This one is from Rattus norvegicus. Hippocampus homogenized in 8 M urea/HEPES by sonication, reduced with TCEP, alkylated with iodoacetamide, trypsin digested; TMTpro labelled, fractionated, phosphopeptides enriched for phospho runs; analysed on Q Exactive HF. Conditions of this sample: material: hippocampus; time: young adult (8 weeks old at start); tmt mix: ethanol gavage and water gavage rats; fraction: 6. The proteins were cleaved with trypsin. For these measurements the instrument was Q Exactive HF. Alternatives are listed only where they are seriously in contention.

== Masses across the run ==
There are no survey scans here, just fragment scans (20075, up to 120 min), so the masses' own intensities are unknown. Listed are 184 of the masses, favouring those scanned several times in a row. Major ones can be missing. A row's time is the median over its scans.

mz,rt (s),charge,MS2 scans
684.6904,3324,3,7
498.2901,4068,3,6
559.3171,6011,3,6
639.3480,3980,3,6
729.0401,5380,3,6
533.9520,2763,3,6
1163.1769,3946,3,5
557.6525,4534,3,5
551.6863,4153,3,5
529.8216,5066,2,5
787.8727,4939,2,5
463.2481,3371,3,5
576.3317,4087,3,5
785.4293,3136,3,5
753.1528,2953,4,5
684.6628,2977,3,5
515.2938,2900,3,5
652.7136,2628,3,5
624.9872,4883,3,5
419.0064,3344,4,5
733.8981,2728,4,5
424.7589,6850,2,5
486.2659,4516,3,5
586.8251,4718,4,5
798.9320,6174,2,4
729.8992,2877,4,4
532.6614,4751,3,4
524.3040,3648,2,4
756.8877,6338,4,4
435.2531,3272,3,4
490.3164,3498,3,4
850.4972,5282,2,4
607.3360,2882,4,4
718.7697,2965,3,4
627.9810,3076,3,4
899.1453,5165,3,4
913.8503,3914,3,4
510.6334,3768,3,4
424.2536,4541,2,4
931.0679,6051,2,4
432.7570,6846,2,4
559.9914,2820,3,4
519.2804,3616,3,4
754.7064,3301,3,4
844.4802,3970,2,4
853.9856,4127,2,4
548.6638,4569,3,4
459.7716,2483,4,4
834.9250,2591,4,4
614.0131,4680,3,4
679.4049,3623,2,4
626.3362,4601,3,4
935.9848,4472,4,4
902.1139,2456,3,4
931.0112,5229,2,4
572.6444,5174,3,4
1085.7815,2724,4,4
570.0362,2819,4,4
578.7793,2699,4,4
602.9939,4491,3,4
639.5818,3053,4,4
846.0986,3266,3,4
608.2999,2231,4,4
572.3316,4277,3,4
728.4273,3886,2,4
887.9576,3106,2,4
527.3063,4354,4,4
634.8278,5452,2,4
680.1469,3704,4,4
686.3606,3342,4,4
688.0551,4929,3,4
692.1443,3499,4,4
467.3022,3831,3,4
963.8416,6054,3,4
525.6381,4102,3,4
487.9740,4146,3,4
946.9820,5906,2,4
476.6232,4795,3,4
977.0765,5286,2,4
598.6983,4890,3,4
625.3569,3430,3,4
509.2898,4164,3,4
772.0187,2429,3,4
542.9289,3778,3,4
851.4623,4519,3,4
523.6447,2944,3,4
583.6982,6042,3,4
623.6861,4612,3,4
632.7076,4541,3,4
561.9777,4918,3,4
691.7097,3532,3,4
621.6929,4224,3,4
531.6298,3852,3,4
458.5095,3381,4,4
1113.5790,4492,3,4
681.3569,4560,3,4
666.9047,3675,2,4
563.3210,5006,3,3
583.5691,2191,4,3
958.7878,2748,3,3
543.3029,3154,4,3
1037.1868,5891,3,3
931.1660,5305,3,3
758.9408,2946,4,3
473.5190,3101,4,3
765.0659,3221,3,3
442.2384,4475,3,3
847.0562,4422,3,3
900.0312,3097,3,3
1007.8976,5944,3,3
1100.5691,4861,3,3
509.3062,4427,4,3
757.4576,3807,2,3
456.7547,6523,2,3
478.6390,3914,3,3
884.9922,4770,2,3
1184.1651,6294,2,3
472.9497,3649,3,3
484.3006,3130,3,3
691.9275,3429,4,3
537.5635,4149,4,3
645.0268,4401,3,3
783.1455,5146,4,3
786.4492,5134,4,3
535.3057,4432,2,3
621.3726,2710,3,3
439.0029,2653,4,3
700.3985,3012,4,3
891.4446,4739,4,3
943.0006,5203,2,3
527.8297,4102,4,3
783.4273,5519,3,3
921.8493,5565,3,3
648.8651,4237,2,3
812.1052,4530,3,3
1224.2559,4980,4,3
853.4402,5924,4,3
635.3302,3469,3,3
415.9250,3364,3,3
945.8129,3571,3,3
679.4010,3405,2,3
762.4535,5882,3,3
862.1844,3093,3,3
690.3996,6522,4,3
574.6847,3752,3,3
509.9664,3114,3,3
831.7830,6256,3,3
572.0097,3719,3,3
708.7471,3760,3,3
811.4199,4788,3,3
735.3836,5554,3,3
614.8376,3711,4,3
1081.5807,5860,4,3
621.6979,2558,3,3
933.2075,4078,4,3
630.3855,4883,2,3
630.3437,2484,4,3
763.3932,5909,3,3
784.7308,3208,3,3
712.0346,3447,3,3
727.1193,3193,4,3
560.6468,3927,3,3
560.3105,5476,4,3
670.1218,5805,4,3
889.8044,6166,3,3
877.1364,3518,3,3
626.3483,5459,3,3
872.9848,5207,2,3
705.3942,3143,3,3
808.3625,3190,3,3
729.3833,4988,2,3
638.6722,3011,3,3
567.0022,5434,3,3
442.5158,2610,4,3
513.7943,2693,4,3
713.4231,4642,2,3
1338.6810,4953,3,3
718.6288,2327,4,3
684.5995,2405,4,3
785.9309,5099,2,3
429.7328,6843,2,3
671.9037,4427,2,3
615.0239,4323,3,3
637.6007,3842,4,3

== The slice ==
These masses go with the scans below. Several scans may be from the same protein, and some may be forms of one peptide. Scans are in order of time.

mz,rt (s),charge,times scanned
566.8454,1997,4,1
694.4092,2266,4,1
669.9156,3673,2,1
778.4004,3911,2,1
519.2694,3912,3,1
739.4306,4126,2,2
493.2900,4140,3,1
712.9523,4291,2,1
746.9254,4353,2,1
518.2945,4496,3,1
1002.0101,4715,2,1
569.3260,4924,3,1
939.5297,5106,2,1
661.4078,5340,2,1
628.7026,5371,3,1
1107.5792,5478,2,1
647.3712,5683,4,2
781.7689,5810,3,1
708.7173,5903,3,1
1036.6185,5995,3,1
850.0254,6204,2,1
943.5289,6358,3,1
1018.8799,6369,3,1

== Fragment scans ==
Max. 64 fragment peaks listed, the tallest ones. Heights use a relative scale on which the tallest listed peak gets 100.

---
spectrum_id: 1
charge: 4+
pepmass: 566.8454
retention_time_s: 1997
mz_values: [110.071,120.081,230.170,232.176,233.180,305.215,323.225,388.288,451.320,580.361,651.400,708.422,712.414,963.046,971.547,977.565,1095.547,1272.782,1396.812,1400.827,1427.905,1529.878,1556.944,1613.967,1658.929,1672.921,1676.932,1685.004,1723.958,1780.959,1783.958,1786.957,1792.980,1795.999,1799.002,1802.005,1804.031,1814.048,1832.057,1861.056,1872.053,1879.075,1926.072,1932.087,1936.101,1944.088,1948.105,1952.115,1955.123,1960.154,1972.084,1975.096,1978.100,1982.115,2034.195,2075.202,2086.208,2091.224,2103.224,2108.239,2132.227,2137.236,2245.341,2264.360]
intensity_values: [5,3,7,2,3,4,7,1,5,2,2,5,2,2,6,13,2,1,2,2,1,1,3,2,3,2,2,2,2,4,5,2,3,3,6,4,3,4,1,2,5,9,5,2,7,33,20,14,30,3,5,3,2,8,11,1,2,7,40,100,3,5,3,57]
Peaks accounted for: 451.320 [y1 +K(+304.21)], 580.361 [y2 +E], 651.400 [y3 +A], 708.422 [y4 +G], 1095.547 [y7 +EEE], 1427.905 [b4], 1556.944 [b5 +E], 1613.967 [b6 +G], 1685.004 [b7 +A], 1814.048 [b8 +E], 2264.360 [precursor], 305.215 [whole tag]
Best hit: (+304.21)-K(+304.21)K(+304.21)EEEGAEK(+304.21), 0.90
From: Thyrotropin-releasing hormone-degrading ectoenzyme (Trhde, Q10836)

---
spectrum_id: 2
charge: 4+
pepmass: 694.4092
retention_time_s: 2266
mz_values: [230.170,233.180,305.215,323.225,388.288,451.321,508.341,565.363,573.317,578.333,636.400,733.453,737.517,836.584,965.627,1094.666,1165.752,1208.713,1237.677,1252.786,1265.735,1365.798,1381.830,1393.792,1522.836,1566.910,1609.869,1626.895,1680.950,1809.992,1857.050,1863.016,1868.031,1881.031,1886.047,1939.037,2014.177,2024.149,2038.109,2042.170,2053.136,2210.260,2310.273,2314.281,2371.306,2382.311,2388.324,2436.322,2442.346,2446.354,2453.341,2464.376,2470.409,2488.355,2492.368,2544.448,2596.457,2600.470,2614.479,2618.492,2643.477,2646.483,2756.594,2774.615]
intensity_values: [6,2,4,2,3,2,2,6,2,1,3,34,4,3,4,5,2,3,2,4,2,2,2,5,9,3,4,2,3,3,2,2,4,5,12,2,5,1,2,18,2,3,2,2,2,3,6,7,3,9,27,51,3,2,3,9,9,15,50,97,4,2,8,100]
Peaks accounted for: 451.321 [y1 +K(+304.21)], 508.341 [y2 +G], 565.363 [y3 +G], 636.400 [y4 +A], 733.453 [y5 +P], 1165.752 [y6 +K(+304.21)], 1252.786 [y7 +S], 1381.830 [y8 +E], 1566.910 [y10 +GQ], 1680.950 [y11 +N], 1809.992 [y12 +E], 1939.037 [y13 +E], 2038.109 [y14 +V], 737.517 [b1 +(+304.21)-K(+304.21)], 836.584 [b2 +V], 965.627 [b3 +E], 1094.666 [b4 +E], 1208.713 [b5 +N], 1265.735 [b6 +G], 1393.792 [b7 +Q], 1522.836 [b8 +E], 1609.869 [b9 +S], 2042.170 [b10 +K(+304.21)], 2210.260 [b12 +PA], 2024.149 [b10-H2O], 1365.798 [a7], 2014.177 [a10], 2774.615 [precursor], 305.215 [whole tag]
Best hit: (+304.21)-K(+304.21)VEENGQESK(+304.21)PAGGK(+304.21), 0.99
From: Unc-80 homolog, NALCN channel complex subunit (Unc80, D3ZXX3)

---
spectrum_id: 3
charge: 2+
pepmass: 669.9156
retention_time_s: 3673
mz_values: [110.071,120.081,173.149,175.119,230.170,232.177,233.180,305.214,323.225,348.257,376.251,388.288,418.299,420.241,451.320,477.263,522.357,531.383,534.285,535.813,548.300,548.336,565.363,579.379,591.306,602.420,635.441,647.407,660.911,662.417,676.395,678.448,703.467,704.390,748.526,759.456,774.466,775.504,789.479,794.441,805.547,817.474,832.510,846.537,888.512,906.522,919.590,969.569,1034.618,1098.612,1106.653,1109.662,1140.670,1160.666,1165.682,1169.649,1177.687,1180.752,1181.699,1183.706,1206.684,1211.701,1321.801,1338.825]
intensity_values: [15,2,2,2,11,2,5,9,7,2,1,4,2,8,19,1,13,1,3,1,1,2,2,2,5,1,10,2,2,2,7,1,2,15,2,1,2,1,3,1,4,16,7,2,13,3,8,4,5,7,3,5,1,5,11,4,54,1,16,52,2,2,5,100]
Peaks accounted for: 451.320 [y1 +K(+304.21)], 522.357 [y2 +A], 635.441 [y3 +L], 748.526 [y4 +L], 805.547 [y5 +G], 919.590 [y6 +N], 420.241 [b1 +(+304.21)-D], 534.285 [b2 +N], 591.306 [b3 +G], 704.390 [b4 +L], 817.474 [b5 +L], 888.512 [b6 +A], 676.395 [a4], 789.479 [a5], 660.911 [precursor-H2O++], 1338.825 [precursor], 305.214 [whole tag]
Best hit: (+304.21)-DNGLLAK(+304.21), 0.99
From: Ornithine aminotransferase, mitochondrial (Oat, P04182)

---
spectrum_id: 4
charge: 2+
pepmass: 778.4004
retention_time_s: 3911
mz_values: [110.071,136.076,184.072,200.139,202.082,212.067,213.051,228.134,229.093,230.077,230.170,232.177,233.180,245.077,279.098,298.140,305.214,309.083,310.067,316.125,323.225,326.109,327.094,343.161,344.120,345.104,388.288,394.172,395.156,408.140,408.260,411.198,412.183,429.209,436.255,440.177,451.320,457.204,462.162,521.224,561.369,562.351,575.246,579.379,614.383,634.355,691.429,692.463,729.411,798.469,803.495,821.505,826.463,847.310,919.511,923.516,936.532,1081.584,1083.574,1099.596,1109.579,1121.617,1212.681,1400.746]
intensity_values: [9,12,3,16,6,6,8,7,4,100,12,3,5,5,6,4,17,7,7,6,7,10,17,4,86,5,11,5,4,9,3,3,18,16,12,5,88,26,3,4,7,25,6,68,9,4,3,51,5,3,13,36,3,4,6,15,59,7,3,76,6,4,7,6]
Peaks accounted for: 451.320 [y1 +K(+304.21)], 579.379 [y2 +Q], 692.463 [y3 +L], 821.505 [y4 +E], 936.532 [y5 +D], 1099.596 [y6 +Y], 1212.681 [y7 +I], 230.077 [b2 +ND], 344.120 [b3 +N], 457.204 [b4 +I], 561.369 [y2-H2O], 562.351 [y2-NH3], 803.495 [y4-H2O], 919.511 [y5-NH3], 1081.584 [y6-H2O], 212.067 [b2-H2O], 213.051 [b2-NH3], 326.109 [b3-H2O], 327.094 [b3-NH3], 440.177 [b4-NH3], 847.310 [b7-NH3], 202.082 [a2], 316.125 [a3], 429.209 [a4], 200.139 [int NI-CO], 228.134 [int NI], 245.077 [int DE], 279.098 [int YD], 343.161 [int DNI], 408.140 [int YDE], 521.224 [int IYDE], 136.076 [imm(Y)], 305.214 [whole tag]
Best hit: NDNIYDELQK(+304.21), 0.99
From: Bis(5'-adenosyl)-triphosphatase (Fhit, Q9JIX3)

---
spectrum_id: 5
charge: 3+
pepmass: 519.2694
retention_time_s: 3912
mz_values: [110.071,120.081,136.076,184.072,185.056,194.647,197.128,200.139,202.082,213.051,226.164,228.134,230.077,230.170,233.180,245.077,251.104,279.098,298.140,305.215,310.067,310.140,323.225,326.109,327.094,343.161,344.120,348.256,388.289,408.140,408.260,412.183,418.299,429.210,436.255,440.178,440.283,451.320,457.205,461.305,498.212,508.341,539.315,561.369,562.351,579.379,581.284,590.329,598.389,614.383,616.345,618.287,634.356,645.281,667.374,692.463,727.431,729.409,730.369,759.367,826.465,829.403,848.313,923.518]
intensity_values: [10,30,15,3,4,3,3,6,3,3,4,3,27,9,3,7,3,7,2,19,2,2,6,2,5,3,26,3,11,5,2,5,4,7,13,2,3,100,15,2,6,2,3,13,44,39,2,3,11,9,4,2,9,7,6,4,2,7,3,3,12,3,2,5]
The same neutral mass as scan 4, in a different charge state and at about the same time. Recurring here: scan 4's b2, b3, b4, y1, y2 and y3.
Peaks accounted for: 451.320 [y1 +K(+304.21)], 226.164 [y1++], 579.379 [y2 +Q], 692.463 [y3 +L], 230.077 [b2 +ND], 344.120 [b3 +N], 457.205 [b4 +I], 561.369 [y2-H2O], 562.351 [y2-NH3], 213.051 [b2-NH3], 326.109 [b3-H2O], 327.094 [b3-NH3], 440.178 [b4-NH3], 202.082 [a2], 429.210 [a4], 200.139 [int NI-CO], 228.134 [int NI], 245.077 [int DE], 251.104 [int YD-CO], 279.098 [int YD], 343.161 [int DNI], 408.140 [int YDE], 136.076 [imm(Y)], 305.215 [whole tag]
Best hit: NDNIYDELQK(+304.21), 0.99
From: Bis(5'-adenosyl)-triphosphatase (Fhit, Q9JIX3)

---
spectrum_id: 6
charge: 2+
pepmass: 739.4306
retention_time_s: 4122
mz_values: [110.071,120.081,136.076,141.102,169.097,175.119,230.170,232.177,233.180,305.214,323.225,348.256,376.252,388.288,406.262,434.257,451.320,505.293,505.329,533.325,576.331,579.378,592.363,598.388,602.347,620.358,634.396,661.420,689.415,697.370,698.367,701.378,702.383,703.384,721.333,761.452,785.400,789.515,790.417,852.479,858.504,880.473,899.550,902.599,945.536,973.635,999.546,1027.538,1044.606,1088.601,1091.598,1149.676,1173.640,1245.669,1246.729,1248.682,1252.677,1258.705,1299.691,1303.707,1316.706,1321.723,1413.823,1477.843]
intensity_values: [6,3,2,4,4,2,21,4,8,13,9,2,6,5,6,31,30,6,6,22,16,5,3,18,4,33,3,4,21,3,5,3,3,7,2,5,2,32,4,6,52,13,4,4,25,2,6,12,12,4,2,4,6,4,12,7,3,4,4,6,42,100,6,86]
Peaks accounted for: 451.320 [y1 +K(+304.21)], 598.388 [y2 +F], 761.452 [y3 +Y], 858.504 [y4 +P], 945.536 [y5 +S], 1044.606 [y6 +V], 434.257 [b1 +(+304.21)-E], 533.325 [b2 +V], 620.358 [b3 +S], 880.473 [b5 +PY], 1027.538 [b6 +F], 602.347 [b3-H2O], 406.262 [a1], 505.329 [a2], 592.363 [a3], 852.479 [a5], 999.546 [a6], 120.081 [imm(F)], 136.076 [imm(Y)], 305.214 [whole tag]
Best hit: (+304.21)-EVSPYFK(+304.21), 0.99
From: Alpha-1-syntrophin (Snta1, A0A8J8Y1B9)

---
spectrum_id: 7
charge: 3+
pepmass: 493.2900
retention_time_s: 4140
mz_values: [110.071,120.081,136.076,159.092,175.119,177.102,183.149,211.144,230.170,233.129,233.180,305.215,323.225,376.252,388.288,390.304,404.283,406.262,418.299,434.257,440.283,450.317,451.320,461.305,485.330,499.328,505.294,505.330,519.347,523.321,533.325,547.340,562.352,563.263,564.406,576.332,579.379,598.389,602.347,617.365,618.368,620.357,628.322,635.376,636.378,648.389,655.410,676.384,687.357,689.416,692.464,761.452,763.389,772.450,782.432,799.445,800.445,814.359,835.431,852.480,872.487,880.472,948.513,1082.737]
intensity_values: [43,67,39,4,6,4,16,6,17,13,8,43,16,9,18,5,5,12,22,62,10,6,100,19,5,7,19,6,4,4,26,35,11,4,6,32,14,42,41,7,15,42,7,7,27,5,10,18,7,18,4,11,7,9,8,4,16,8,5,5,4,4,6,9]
The same neutral mass as scan 6, at another charge and at about the same time. The peaks in common include that scan's b1, b2, b3, b5, y1, y2 and y3.
Peaks accounted for: 451.320 [y1 +K(+304.21)], 598.389 [y2 +F], 761.452 [y3 +Y], 434.257 [b1 +(+304.21)-E], 533.325 [b2 +V], 620.357 [b3 +S], 880.472 [b5 +PY], 602.347 [b3-H2O], 406.262 [a1], 505.330 [a2], 852.480 [a5], 120.081 [imm(F)], 136.076 [imm(Y)], 305.215 [whole tag]
Best hit: (+304.21)-EVSPYFK(+304.21), 0.99
From: Alpha-1-syntrophin (Snta1, A0A8J8Y1B9)

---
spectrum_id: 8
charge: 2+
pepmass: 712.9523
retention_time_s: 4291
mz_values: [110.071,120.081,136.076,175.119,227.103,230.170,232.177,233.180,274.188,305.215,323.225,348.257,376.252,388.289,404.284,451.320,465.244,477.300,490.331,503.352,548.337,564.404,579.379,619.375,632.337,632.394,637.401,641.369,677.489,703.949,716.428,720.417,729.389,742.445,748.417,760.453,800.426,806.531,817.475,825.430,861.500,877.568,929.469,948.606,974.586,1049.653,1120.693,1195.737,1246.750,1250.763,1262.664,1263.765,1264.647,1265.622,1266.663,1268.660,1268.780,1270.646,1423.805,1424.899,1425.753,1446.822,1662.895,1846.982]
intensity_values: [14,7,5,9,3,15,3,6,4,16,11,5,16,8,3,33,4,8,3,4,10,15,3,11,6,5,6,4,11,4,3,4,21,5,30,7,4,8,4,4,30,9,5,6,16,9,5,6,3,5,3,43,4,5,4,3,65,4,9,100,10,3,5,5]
Peaks accounted for: 451.320 [y1 +K(+304.21)], 564.404 [y2 +L], 677.489 [y3 +L], 806.531 [y4 +E], 877.568 [y5 +A], 948.606 [y6 +A], 1049.653 [y7 +T], 376.252 [b1 +(+304.21)-A], 477.300 [b2 +T], 548.337 [b3 +A], 619.375 [b4 +A], 748.417 [b5 +E], 861.500 [b6 +L], 974.586 [b7 +L], 348.257 [a1], 720.417 [a5], 703.949 [precursor-H2O++], 1424.899 [precursor], 305.215 [whole tag]
Best hit: (+304.21)-ATAAELLK(+304.21), 0.99
From: a variant or close relative of Serine/threonine-protein kinase PAK 5 (Pak5, D4A280)

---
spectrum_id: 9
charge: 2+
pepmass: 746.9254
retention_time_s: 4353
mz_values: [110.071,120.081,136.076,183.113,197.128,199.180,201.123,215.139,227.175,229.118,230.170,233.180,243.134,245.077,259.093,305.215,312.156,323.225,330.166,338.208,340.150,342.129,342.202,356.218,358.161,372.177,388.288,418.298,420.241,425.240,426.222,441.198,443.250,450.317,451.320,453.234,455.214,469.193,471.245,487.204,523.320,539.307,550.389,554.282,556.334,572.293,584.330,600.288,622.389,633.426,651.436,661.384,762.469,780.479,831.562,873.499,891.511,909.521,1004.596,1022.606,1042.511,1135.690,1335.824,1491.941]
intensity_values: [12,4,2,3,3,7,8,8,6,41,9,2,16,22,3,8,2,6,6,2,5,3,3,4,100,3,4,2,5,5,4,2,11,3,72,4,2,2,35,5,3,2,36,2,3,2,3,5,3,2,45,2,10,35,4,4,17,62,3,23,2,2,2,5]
Peaks accounted for: 451.320 [y1 +K(+304.21)], 550.389 [y2 +V], 651.436 [y3 +T], 780.479 [y4 +E], 909.521 [y5 +E], 1022.606 [y6 +I], 1135.690 [y7 +L], 229.118 [b2 +ID], 358.161 [b3 +E], 471.245 [b4 +L], 584.330 [b5 +I], 633.426 [y3-H2O], 762.469 [y4-H2O], 891.511 [y5-H2O], 1004.596 [y6-H2O], 340.150 [b3-H2O], 453.234 [b4-H2O], 201.123 [a2], 330.166 [a3], 443.250 [a4], 556.334 [a5], 199.180 [int LI-CO], 215.139 [int EL-CO], 227.175 [int LI], 243.134 [int EL], 245.077 [int DE], 259.093 [int EE], 338.208 [int ELI-H2O], 356.218 [int ELI], 372.177 [int IEE], 305.215 [whole tag]
Best hit: IDELIEETVK(+304.21), 0.99
From: Calcium-dependent secretion activator 1 (Cadps, Q62717)

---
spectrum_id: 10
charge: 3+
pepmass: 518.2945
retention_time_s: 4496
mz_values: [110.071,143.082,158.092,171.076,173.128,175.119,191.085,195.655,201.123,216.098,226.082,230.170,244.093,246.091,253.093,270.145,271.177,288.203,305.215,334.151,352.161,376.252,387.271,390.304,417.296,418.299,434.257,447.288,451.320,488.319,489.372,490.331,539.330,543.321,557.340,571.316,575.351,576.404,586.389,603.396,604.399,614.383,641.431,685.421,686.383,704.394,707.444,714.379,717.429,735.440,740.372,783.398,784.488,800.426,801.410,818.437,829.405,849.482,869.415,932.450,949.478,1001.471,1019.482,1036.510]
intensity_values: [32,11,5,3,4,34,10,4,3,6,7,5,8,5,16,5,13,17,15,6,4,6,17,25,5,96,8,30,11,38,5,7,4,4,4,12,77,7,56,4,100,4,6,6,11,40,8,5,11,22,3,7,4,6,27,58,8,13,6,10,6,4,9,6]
Peaks accounted for: 175.119 [y1 +R], 288.203 [y2 +L], 387.271 [y3 +V], 488.319 [y4 +T], 575.351 [y5 +S], 704.394 [y6 +E], 818.437 [y7 +N], 949.478 [y8 +M], 1036.510 [y9 +S], 418.299 [b1 +(+304.21)-I], 604.399 [b3 +VS], 735.440 [b4 +M], 849.482 [b5 +N], 158.092 [y1-NH3], 271.177 [y2-NH3], 557.340 [y5-H2O], 686.383 [y6-H2O], 800.426 [y7-H2O], 801.410 [y7-NH3], 932.450 [y8-NH3], 1019.482 [y9-NH3], 586.389 [b3-H2O], 717.429 [b4-H2O], 390.304 [a1], 489.372 [a2], 576.404 [a3], 707.444 [a4], 173.128 [int TV-CO], 201.123 [int TV], 216.098 [int NE-CO], 226.082 [int NE-H2O], 244.093 [int NE], 246.091 [int MN], 305.215 [whole tag]
Best hit: (+304.21)-IVSMNESTVLR, 0.99
From: Phosphatidate cytidylyltransferase, mitochondrial (Tamm41, D3ZKT0)

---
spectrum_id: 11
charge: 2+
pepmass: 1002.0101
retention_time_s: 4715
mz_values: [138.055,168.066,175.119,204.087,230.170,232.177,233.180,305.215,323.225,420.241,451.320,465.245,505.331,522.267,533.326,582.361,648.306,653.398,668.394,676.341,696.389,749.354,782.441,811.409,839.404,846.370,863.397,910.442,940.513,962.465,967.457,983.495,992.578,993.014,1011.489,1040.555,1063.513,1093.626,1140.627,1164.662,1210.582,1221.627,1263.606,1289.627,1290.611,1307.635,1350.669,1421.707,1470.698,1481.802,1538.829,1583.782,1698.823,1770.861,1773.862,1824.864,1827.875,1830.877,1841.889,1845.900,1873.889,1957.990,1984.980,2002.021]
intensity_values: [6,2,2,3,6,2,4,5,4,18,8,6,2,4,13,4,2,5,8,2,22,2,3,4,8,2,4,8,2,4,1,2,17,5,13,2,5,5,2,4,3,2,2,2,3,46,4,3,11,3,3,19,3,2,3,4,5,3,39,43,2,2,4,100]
Peaks accounted for: 175.119 [y1 +R], 648.306 [y6], 749.354 [y7 +T], 863.397 [y8 +N], 962.465 [y9 +V], 1063.513 [y10 +T], 1210.582 [y11 +F], 1307.635 [y12 +P], 1470.698 [y13 +Y], 1583.782 [y14 +L], 420.241 [b1 +(+304.21)-D], 533.326 [b2 +L], 696.389 [b3 +Y], 940.513 [b5 +PF], 1140.627 [b7 +TV], 846.370 [y8-NH3], 1289.627 [y12-H2O], 1290.611 [y12-NH3], 505.331 [a2], 668.394 [a3], 993.014 [precursor-H2O++], 305.215 [whole tag]
Best hit: (+304.21)-DLYPFTVNTSNQGSR, 0.99
From: Dedicator of cytokinesis 10 (Dock10, A0ABK0KZN9)

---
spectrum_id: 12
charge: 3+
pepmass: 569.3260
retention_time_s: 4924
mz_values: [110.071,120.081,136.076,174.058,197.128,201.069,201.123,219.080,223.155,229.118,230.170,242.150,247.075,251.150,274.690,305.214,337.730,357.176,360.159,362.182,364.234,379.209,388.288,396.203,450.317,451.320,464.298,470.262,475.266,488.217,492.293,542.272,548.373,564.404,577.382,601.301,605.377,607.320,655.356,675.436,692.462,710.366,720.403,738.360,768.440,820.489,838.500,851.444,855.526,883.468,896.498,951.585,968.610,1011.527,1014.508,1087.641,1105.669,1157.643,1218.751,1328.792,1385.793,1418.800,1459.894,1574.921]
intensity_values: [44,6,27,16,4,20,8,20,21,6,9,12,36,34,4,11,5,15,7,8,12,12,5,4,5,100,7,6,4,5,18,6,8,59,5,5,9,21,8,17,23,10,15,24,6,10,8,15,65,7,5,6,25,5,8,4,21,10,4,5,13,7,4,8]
Peaks accounted for: 451.320 [y1 +K(+304.21)], 564.404 [y2 +L], 692.462 [y3 +Q], 855.526 [y4 +Y], 968.610 [y5 +I], 1105.669 [y6 +H], 1218.751 [y7 +L], 1459.894 [y9 +LQ], 1574.921 [y10 +D], 247.075 [b2 +MD], 360.159 [b3 +L], 488.217 [b4 +Q], 601.301 [b5 +L], 738.360 [b6 +H], 851.444 [b7 +I], 1014.508 [b8 +Y], 675.436 [y3-NH3], 838.500 [y4-NH3], 951.585 [y5-NH3], 219.080 [a2], 710.366 [a6], 201.123 [int DL-CO], 223.155 [int LH-CO], 229.118 [int DL], 242.150 [int LQ], 251.150 [int LH], 357.176 [int DLQ], 364.234 [int LHI], 379.209 [int QLH], 470.262 [int DLQL], 492.293 [int LQLH], 542.272 [int HIYQ], 110.071 [imm(H)], 136.076 [imm(Y)], 305.214 [whole tag]
Best hit: MDLQLHIYQLK(+304.21), 0.99
From: Calcium-dependent secretion activator 1 (Cadps, Q62717)

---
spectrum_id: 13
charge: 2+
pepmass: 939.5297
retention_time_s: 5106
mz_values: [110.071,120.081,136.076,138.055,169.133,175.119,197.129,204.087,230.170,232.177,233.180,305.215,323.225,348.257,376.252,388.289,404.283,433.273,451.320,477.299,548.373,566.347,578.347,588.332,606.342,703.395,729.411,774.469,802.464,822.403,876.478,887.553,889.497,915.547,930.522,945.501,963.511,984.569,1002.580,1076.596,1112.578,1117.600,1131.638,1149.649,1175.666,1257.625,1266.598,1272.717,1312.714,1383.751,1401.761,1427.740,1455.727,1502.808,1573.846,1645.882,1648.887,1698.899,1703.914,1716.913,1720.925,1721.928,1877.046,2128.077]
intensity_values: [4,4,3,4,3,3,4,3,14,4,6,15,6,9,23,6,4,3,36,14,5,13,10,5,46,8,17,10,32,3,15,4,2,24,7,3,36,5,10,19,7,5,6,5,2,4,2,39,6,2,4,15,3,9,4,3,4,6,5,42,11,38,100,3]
Peaks accounted for: 451.320 [y1 +K(+304.21)], 566.347 [y2 +D], 729.411 [y3 +Y], 876.478 [y4 +F], 963.511 [y5 +S], 1076.596 [y6 +I], 1175.666 [y7 +V], 588.332 [y7++], 1272.717 [y8 +P], 1401.761 [y9 +E], 1502.808 [y10 +T], 376.252 [b1 +(+304.21)-A], 477.299 [b2 +T], 606.342 [b3 +E], 703.395 [b4 +P], 802.464 [b5 +V], 915.547 [b6 +I], 1002.580 [b7 +S], 1149.649 [b8 +F], 1312.714 [b9 +Y], 1427.740 [b10 +D], 945.501 [y5-H2O], 1383.751 [y9-H2O], 984.569 [b7-H2O], 1131.638 [b8-H2O], 348.257 [a1], 578.347 [a3], 774.469 [a5], 887.553 [a6], 930.522 [precursor-H2O++], 169.133 [int PV-CO], 197.129 [int PV], 120.081 [imm(F)], 136.076 [imm(Y)], 305.215 [whole tag]
Best hit: (+304.21)-ATEPVISFYDK(+304.21), 0.99
From: Adenylate kinase isoenzyme 1 (Ak1, P39069)

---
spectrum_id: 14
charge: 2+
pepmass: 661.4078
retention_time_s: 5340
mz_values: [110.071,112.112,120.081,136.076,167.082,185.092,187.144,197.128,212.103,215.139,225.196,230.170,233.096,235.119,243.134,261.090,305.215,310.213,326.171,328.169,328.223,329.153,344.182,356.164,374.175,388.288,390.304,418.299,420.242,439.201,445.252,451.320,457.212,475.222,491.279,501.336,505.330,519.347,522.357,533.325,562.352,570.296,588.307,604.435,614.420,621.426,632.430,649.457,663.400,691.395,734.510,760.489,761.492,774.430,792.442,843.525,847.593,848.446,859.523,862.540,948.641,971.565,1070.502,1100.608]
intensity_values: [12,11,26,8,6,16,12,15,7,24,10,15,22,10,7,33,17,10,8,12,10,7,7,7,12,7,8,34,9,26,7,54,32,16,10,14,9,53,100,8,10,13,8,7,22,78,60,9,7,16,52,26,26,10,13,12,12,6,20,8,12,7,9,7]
Peaks accounted for: 451.320 [y1 +K(+304.21)], 522.357 [y2 +A], 621.426 [y3 +V], 734.510 [y4 +L], 847.593 [y5 +L], 948.641 [y6 +T], 261.090 [b2 +EM], 374.175 [b3 +I], 475.222 [b4 +T], 588.307 [b5 +L], 505.330 [y2-NH3], 356.164 [b3-H2O], 457.212 [b4-H2O], 570.296 [b5-H2O], 233.096 [a2], 310.213 [int ITL-H2O], 328.223 [int ITL], 305.215 [whole tag]
Best hit: EMITLLVAK(+304.21), 0.99
From: Calcium-dependent secretion activator 1 (Cadps, Q62717)

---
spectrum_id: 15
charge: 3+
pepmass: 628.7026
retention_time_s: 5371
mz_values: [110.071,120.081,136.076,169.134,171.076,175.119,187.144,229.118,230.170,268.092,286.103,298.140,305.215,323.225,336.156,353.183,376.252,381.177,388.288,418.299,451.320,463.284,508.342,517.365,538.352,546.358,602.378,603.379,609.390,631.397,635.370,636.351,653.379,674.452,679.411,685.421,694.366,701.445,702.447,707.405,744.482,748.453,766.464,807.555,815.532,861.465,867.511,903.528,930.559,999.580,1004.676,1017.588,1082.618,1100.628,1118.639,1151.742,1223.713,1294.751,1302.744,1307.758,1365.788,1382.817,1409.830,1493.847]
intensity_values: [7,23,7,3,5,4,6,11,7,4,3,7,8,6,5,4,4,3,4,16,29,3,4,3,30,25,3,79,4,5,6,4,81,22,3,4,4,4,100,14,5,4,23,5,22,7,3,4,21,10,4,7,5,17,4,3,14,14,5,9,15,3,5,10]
Peaks accounted for: 451.320 [y1 +K(+304.21)], 538.352 [y2 +S], 653.379 [y3 +N(+0.98)], 766.464 [y4 +L], 867.511 [y5 +T], 418.299 [b1 +(+304.21)-L], 546.358 [b2 +Q], 603.379 [b3 +G], 702.447 [b4 +V], 815.532 [b5 +L], 930.559 [b6 +D], 1017.588 [b7 +S], 1118.639 [b8 +T], 635.370 [y3-H2O], 636.351 [y3-NH3], 748.453 [y4-H2O], 685.421 [b4-NH3], 999.580 [b7-H2O], 1100.628 [b8-H2O], 674.452 [a4], 229.118 [int LD], 305.215 [whole tag]
Best hit: (+304.21)-LQGVLDSTLN(+0.98)SK(+304.21), 0.99
From: Calcium-dependent secretion activator 1 (Cadps, Q62717)

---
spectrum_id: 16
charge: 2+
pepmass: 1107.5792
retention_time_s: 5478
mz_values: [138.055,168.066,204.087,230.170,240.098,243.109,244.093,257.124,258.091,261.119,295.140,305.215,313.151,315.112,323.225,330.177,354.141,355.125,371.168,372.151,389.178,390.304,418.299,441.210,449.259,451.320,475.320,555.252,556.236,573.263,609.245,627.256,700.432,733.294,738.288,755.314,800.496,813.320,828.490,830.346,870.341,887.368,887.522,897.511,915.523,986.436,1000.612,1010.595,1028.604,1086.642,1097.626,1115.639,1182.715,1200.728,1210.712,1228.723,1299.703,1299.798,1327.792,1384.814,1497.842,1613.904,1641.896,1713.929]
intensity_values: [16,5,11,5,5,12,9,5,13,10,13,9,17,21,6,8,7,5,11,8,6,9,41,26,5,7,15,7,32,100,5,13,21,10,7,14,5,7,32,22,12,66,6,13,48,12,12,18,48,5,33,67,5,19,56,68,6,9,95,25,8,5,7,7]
Peaks accounted for: 261.119 [y2 +QN], 389.178 [y3 +Q], 573.263 [y5 +PS], 733.294 [y6 +C(+57.02)], 830.346 [y7 +P], 887.368 [y8 +G], 986.436 [y9 +V], 418.299 [b1 +(+304.21)-I], 475.320 [b2 +G], 700.432 [b4 +PQ], 828.490 [b5 +Q], 915.523 [b6 +S], 1028.604 [b7 +I], 1115.639 [b8 +S], 1228.723 [b9 +L], 1327.792 [b10 +V], 1384.814 [b11 +G], 1641.896 [b13 +PC(+57.02)], 243.109 [y2-H2O], 244.093 [y2-NH3], 371.168 [y3-H2O], 372.151 [y3-NH3], 555.252 [y5-H2O], 556.236 [y5-NH3], 813.320 [y7-NH3], 870.341 [y8-NH3], 897.511 [b6-H2O], 1010.595 [b7-H2O], 1097.626 [b8-H2O], 1210.712 [b9-H2O], 390.304 [a1], 800.496 [a5], 887.522 [a6], 1000.612 [a7], 1200.728 [a9], 1299.798 [a10], 1613.904 [a13], 257.124 [int QQ], 258.091 [int PC(+57.02)], 295.140 [int PSQ-H2O], 313.151 [int PSQ], 315.112 [int GPC(+57.02)], 441.210 [int PQQS], 305.215 [whole tag]
Best hit: (+304.21)-IGPQQSISLVGPC(+57.02)PSQQN, 0.99
From: RAB2B, member RAS oncogene family (Rab2b, A0A8I6G3N4)

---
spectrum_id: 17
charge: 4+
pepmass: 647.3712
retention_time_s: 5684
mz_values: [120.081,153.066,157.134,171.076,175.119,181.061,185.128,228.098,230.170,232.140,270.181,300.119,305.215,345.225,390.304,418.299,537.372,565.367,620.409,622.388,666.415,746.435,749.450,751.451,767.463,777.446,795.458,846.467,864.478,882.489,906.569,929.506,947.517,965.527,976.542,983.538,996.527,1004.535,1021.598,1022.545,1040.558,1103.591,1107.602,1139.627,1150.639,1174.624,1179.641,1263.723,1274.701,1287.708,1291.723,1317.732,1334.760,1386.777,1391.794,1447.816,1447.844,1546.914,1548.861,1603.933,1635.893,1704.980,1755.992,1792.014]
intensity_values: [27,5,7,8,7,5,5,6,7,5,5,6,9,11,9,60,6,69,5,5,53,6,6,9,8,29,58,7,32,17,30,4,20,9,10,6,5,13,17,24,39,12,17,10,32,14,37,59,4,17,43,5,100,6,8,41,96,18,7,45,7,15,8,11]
Peaks accounted for: 175.119 [y1 +R], 232.140 [y2 +G], 345.225 [y3 +L], 906.569 [y5 +K(+304.21)E], 1021.598 [y6 +D], 1150.639 [y7 +E], 1263.723 [y8 +L], 1334.760 [y9 +A], 1447.844 [y10 +L], 1546.914 [y11 +V], 1603.933 [y12 +G], 1704.980 [y13 +T], 1792.014 [y14 +S], 418.299 [b1 +(+304.21)-L], 565.367 [b2 +F], 666.415 [b3 +T], 795.458 [b4 +E], 882.489 [b5 +S], 983.538 [b6 +T], 1040.558 [b7 +G], 1139.627 [b8 +V], 1317.732 [y9-NH3], 777.446 [b4-H2O], 864.478 [b5-H2O], 965.527 [b6-H2O], 1022.545 [b7-H2O], 390.304 [a1], 537.372 [a2], 767.463 [a4], 157.134 [int LA-CO], 185.128 [int LA], 270.181 [int GVL], 120.081 [imm(F)], 305.215 [whole tag]
Best hit: (+304.21)-LFTESTGVLALEDK(+304.21)ELGR, 0.99
From: Calcium-dependent secretion activator 1 (Cadps, Q62717)

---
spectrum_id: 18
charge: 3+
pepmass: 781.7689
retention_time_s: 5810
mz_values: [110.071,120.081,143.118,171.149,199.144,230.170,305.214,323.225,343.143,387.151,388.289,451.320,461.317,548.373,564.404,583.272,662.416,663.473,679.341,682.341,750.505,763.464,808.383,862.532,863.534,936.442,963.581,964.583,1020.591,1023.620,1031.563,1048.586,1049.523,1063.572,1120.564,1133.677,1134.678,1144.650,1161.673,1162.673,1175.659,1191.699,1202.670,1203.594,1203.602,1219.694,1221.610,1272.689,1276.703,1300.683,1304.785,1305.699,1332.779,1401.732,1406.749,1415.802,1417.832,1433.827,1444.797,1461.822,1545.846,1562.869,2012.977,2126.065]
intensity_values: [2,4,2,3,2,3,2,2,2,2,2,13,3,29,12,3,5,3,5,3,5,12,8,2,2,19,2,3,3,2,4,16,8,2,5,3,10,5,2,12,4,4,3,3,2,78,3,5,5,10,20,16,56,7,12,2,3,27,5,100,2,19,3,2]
Peaks accounted for: 451.320 [y1 +K(+304.21)], 564.404 [y2 +L], 663.473 [y3 +V], 750.505 [y4 +S], 1023.620 [y6 +C(+57.02)L], 679.341 [b3 +(+304.21)-MNE], 808.383 [b4 +E], 936.442 [b5 +Q], 1049.523 [b6 +I], 1120.564 [b7 +A], 1221.610 [b8 +T], 1203.602 [b8-H2O], 305.214 [whole tag]
Best hit: (+304.21)-MNEEQIATVC(+57.02)LSVLK(+304.21), 0.90
From: Serine/threonine-protein kinase PAK 5 (Pak5, D4A280)

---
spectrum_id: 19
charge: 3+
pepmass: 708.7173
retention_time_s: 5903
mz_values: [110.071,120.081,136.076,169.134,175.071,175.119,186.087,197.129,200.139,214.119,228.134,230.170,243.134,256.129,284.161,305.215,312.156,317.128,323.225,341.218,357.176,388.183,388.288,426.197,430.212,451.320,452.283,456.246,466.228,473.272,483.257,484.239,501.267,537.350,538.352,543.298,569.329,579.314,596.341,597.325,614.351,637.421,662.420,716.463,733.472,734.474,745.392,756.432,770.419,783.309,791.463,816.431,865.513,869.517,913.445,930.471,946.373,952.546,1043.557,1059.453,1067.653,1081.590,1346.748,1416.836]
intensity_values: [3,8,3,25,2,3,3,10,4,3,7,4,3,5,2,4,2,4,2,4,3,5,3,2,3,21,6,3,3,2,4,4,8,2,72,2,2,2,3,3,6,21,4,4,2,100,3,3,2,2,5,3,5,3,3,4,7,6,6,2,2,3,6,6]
Peaks accounted for: 451.320 [y1 +K(+304.21)], 538.352 [y2 +S], 637.421 [y3 +V], 734.474 [y4 +P], 865.513 [y5 +M], 952.546 [y6 +S], 1081.590 [y7 +E], 175.071 [b2 +SS], 388.183 [b4 +VN], 501.267 [b5 +L], 614.351 [b6 +L], 745.392 [b7 +M], 816.431 [b8 +A], 930.471 [b9 +N], 1043.557 [b10 +L], 716.463 [y4-H2O], 256.129 [b3-H2O], 483.257 [b5-H2O], 484.239 [b5-NH3], 596.341 [b6-H2O], 597.325 [b6-NH3], 913.445 [b9-NH3], 473.272 [a5], 169.134 [int PV-CO], 186.087 [int AN], 197.129 [int PV], 200.139 [int NL-CO], 214.119 [int VN], 228.134 [int NL], 243.134 [int LE], 284.161 [int PVS], 317.128 [int MAN], 341.218 [int NLL], 357.176 [int NLE], 430.212 [int LMAN], 305.215 [whole tag]
Best hit: SSVNLLMANLESMPVSK(+304.21), 0.99
From: Calcium-dependent secretion activator 1 (Cadps, Q62717)

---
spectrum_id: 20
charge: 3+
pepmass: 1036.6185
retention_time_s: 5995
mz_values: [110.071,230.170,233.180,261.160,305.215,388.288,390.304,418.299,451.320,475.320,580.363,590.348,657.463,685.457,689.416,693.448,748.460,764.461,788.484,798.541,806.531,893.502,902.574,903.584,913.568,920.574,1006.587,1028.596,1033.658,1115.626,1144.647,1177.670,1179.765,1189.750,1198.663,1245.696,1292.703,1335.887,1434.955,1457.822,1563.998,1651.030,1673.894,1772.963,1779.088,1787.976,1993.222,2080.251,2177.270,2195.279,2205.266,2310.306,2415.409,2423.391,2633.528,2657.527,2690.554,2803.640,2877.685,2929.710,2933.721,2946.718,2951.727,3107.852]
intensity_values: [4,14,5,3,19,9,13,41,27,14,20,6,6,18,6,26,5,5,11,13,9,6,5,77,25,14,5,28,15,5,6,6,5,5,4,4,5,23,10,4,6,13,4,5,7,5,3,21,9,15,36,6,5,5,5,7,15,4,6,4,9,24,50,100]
Peaks accounted for: 451.320 [y1 +K(+304.21)], 580.363 [y2 +E], 693.448 [y3 +L], 806.531 [y4 +I], 903.584 [y5 +P], 1335.887 [y6 +K(+304.21)], 1434.955 [y7 +V], 1563.998 [y8 +E], 1651.030 [y9 +S], 1779.088 [y10 +Q], 1993.222 [y12 +TL], 2080.251 [y13 +S], 2195.279 [y14 +N(+0.98)], 2310.306 [y15 +D], 2423.391 [y16 +L], 2633.528 [y18 +PI], 2690.554 [y19 +G], 418.299 [b1 +(+304.21)-I], 475.320 [b2 +G], 685.457 [b4 +PI], 798.541 [b5 +L], 913.568 [b6 +D], 1028.596 [b7 +N(+0.98)], 1115.626 [b8 +S], 1457.822 [b11 +TLQ], 1673.894 [b13 +SE], 1772.963 [b14 +V], 2205.266 [b15 +K(+304.21)], 2415.409 [b17 +PI], 2657.527 [b19 +LE], 2177.270 [y14-H2O], 1198.663 [b9-H2O], 390.304 [a1], 657.463 [a4], 3107.852 [precursor], 305.215 [whole tag]
Best hit: (+304.21)-IGPILDN(+0.98)STLQSEVK(+304.21)PILEK(+304.21), 0.99
From: Protein phosphatase 2 scaffold subunit A alpha (Ppp2r1a, A0ABK0M661)

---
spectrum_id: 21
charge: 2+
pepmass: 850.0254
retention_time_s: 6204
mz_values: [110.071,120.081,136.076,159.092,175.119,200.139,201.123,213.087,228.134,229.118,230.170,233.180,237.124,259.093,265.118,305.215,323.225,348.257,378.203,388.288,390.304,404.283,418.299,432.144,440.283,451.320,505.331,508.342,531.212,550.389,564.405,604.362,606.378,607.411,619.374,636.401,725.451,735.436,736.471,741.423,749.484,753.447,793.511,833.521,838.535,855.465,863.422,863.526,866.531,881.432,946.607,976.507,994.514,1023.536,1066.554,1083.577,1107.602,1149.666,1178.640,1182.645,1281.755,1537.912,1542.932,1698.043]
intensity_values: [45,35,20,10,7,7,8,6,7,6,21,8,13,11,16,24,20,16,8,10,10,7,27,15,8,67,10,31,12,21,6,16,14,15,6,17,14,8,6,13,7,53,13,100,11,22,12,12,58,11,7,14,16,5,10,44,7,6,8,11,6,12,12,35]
Peaks accounted for: 451.320 [y1 +K(+304.21)], 550.389 [y2 +V], 736.471 [y3 +W], 833.521 [y4 +P], 946.607 [y5 +I], 1281.755 [y8 +STF], 418.299 [b1 +(+304.21)-I], 505.331 [b2 +S], 606.378 [b3 +T], 753.447 [b4 +F], 866.531 [b5 +I], 1149.666 [b7 +PW], 735.436 [b4-H2O], 390.304 [a1], 725.451 [a4], 838.535 [a5], 120.081 [imm(F)], 159.092 [imm(W)], 305.215 [whole tag]
Best hit: (+304.21)-ISTFIPWVK(+304.21), 0.99
From: Alpha-1-syntrophin (Snta1, A0A8J8Y1B9)

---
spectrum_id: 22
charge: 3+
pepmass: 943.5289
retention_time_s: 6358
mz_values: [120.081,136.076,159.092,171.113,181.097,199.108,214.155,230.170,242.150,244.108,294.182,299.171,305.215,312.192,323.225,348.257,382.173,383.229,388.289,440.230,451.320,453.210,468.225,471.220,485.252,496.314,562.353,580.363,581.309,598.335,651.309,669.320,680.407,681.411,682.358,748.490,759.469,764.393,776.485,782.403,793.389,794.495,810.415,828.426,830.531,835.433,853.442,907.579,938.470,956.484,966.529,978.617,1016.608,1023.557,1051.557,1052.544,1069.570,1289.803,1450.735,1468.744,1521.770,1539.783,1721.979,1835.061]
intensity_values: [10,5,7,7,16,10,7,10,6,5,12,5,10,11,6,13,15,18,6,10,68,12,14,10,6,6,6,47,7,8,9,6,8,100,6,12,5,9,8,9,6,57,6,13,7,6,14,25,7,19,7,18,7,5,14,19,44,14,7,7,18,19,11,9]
Peaks accounted for: 451.320 [y1 +K(+304.21)], 580.363 [y2 +E], 681.411 [y3 +T], 794.495 [y4 +L], 907.579 [y5 +L], 978.617 [y6 +A], 1289.803 [y9 +PTL], 242.150 [b2 +QI], 299.171 [b3 +G], 485.252 [b4 +W], 598.335 [b5 +L], 828.426 [b7 +TE], 956.484 [b8 +Q], 1069.570 [b9 +L], 1468.744 [b14], 1539.783 [b15 +A], 562.353 [y2-H2O], 776.485 [y4-H2O], 468.225 [b4-NH3], 581.309 [b5-NH3], 682.358 [b6-NH3], 810.415 [b7-H2O], 938.470 [b8-H2O], 1051.557 [b9-H2O], 1052.544 [b9-NH3], 1450.735 [b14-H2O], 1521.770 [b15-H2O], 214.155 [a2], 171.113 [int IG], 181.097 [int PT-H2O], 199.108 [int PT], 244.108 [int GW], 294.182 [int PTL-H2O], 312.192 [int PTL], 383.229 [int APTL], 471.220 [int PSGGTA], 496.314 [int PTLAL], 159.092 [imm(W)], 305.215 [whole tag]
Best hit: QIGWLTEQLPSGGTAPTLALLTEK(+304.21), 0.99
From: Alpha-1-syntrophin (Snta1, A0A8J8Y1B9)

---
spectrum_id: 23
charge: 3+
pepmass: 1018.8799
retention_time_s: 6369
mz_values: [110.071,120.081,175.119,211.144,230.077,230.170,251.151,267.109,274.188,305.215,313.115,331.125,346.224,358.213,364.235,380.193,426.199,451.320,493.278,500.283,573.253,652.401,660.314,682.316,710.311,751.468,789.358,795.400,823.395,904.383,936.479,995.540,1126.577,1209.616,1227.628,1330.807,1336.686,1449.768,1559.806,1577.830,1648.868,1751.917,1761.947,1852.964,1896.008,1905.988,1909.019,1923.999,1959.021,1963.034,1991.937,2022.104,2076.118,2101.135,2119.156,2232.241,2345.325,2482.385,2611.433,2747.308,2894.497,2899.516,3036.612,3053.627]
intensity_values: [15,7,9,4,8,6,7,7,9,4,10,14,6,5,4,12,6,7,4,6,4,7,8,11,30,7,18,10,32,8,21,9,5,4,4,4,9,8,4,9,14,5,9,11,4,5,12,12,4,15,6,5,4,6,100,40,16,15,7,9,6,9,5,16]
Peaks accounted for: 175.119 [y1 +R], 274.188 [y2 +V], 500.283 [y4 +PE], 660.314 [y5 +C(+57.02)], 789.358 [y6 +E], 904.383 [y7 +D], 1336.686 [y8 +K(+304.21)], 1449.768 [y9 +L], 1577.830 [y10 +Q], 1648.868 [y11 +A], 1761.947 [y12 +L], 1909.019 [y13 +F], 2022.104 [y14 +L], 2119.156 [y15 +P], 2232.241 [y16 +L], 2345.325 [y17 +L], 2482.385 [y18 +H], 2611.433 [y19 +E], 230.077 [b2 +DN], 331.125 [b3 +T], 573.253 [b5 +IE], 710.311 [b6 +H], 823.395 [b7 +L], 936.479 [b8 +L], 1559.806 [y10-H2O], 2101.135 [y15-H2O], 313.115 [b3-H2O], 426.199 [b4-H2O], 682.316 [a6], 795.400 [a7], 211.144 [int LP], 251.151 [int HL], 267.109 [int EH], 358.213 [int PLF], 364.235 [int HLL], 380.193 [int IEH], 493.278 [int IEHL], 110.071 [imm(H)], 120.081 [imm(F)], 305.215 [whole tag]
Best hit: DNTIEHLLPLFLAQLK(+304.21)DEC(+57.02)PEVR, 0.99
From: Protein phosphatase 2 scaffold subunit A alpha (Ppp2r1a, A0ABK0M661)

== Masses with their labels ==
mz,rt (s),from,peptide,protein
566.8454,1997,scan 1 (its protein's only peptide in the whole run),(+304.21)-K(+304.21)K(+304.21)EEEGAEK(+304.21),Trhde (rests on one peptide)
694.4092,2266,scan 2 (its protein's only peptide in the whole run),(+304.21)-K(+304.21)VEENGQESK(+304.21)PAGGK(+304.21),Unc80 (rests on one peptide)
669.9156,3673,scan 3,(+304.21)-DNGLLAK(+304.21),Oat
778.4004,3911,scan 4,NDNIYDELQK(+304.21),Fhit
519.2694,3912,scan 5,NDNIYDELQK(+304.21),Fhit
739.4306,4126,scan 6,(+304.21)-EVSPYFK(+304.21),Snta1
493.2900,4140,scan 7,(+304.21)-EVSPYFK(+304.21),Snta1
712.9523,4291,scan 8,(+304.21)-ATAAELLK(+304.21),a variant or close relative of Pak5
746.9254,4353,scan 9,IDELIEETVK(+304.21),Cadps
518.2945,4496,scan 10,(+304.21)-IVSMNESTVLR,Tamm41
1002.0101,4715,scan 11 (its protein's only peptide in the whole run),(+304.21)-DLYPFTVNTSNQGSR,Dock10 (rests on one peptide)
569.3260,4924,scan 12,MDLQLHIYQLK(+304.21),Cadps
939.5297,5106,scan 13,(+304.21)-ATEPVISFYDK(+304.21),Ak1
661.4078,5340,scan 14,EMITLLVAK(+304.21),Cadps
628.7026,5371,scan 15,(+304.21)-LQGVLDSTLN(+0.98)SK(+304.21),Cadps
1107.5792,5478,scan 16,(+304.21)-IGPQQSISLVGPC(+57.02)PSQQN,Rab2b
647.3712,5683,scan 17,(+304.21)-LFTESTGVLALEDK(+304.21)ELGR,Cadps
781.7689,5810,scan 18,(+304.21)-MNEEQIATVC(+57.02)LSVLK(+304.21),Pak5
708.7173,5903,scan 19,SSVNLLMANLESMPVSK(+304.21),Cadps
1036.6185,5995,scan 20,(+304.21)-IGPILDN(+0.98)STLQSEVK(+304.21)PILEK(+304.21),Ppp2r1a
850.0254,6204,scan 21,(+304.21)-ISTFIPWVK(+304.21),Snta1
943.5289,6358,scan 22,QIGWLTEQLPSGGTAPTLALLTEK(+304.21),Snta1
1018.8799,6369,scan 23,DNTIEHLLPLFLAQLK(+304.21)DEC(+57.02)PEVR,Ppp2r1a

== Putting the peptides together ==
- Scans 6, 7, 21 and 22: 3 peptides of Alpha-1-syntrophin (Snta1, A0A8J8Y1B9). These scans cover residues 165-171, 262-270 and 290-313 of its 502 residues.
- Scans 8 and 18: 2 peptides of Serine/threonine-protein kinase PAK 5 (Pak5, D4A280) or of its close relatives.
- Scans 9, 12, 14, 15, 17 and 19: 6 peptides of Calcium-dependent secretion activator 1 (Cadps, Q62717). These scans cover residues 343-359, 460-477, 1102-1120, 1213-1223 and 1238-1249 of its 1289 residues.
- Scans 20 and 23: 2 peptides of Protein phosphatase 2 scaffold subunit A alpha (Ppp2r1a, A0ABK0M661). These scans cover residues 359-381 and 547-566 of its 593 residues.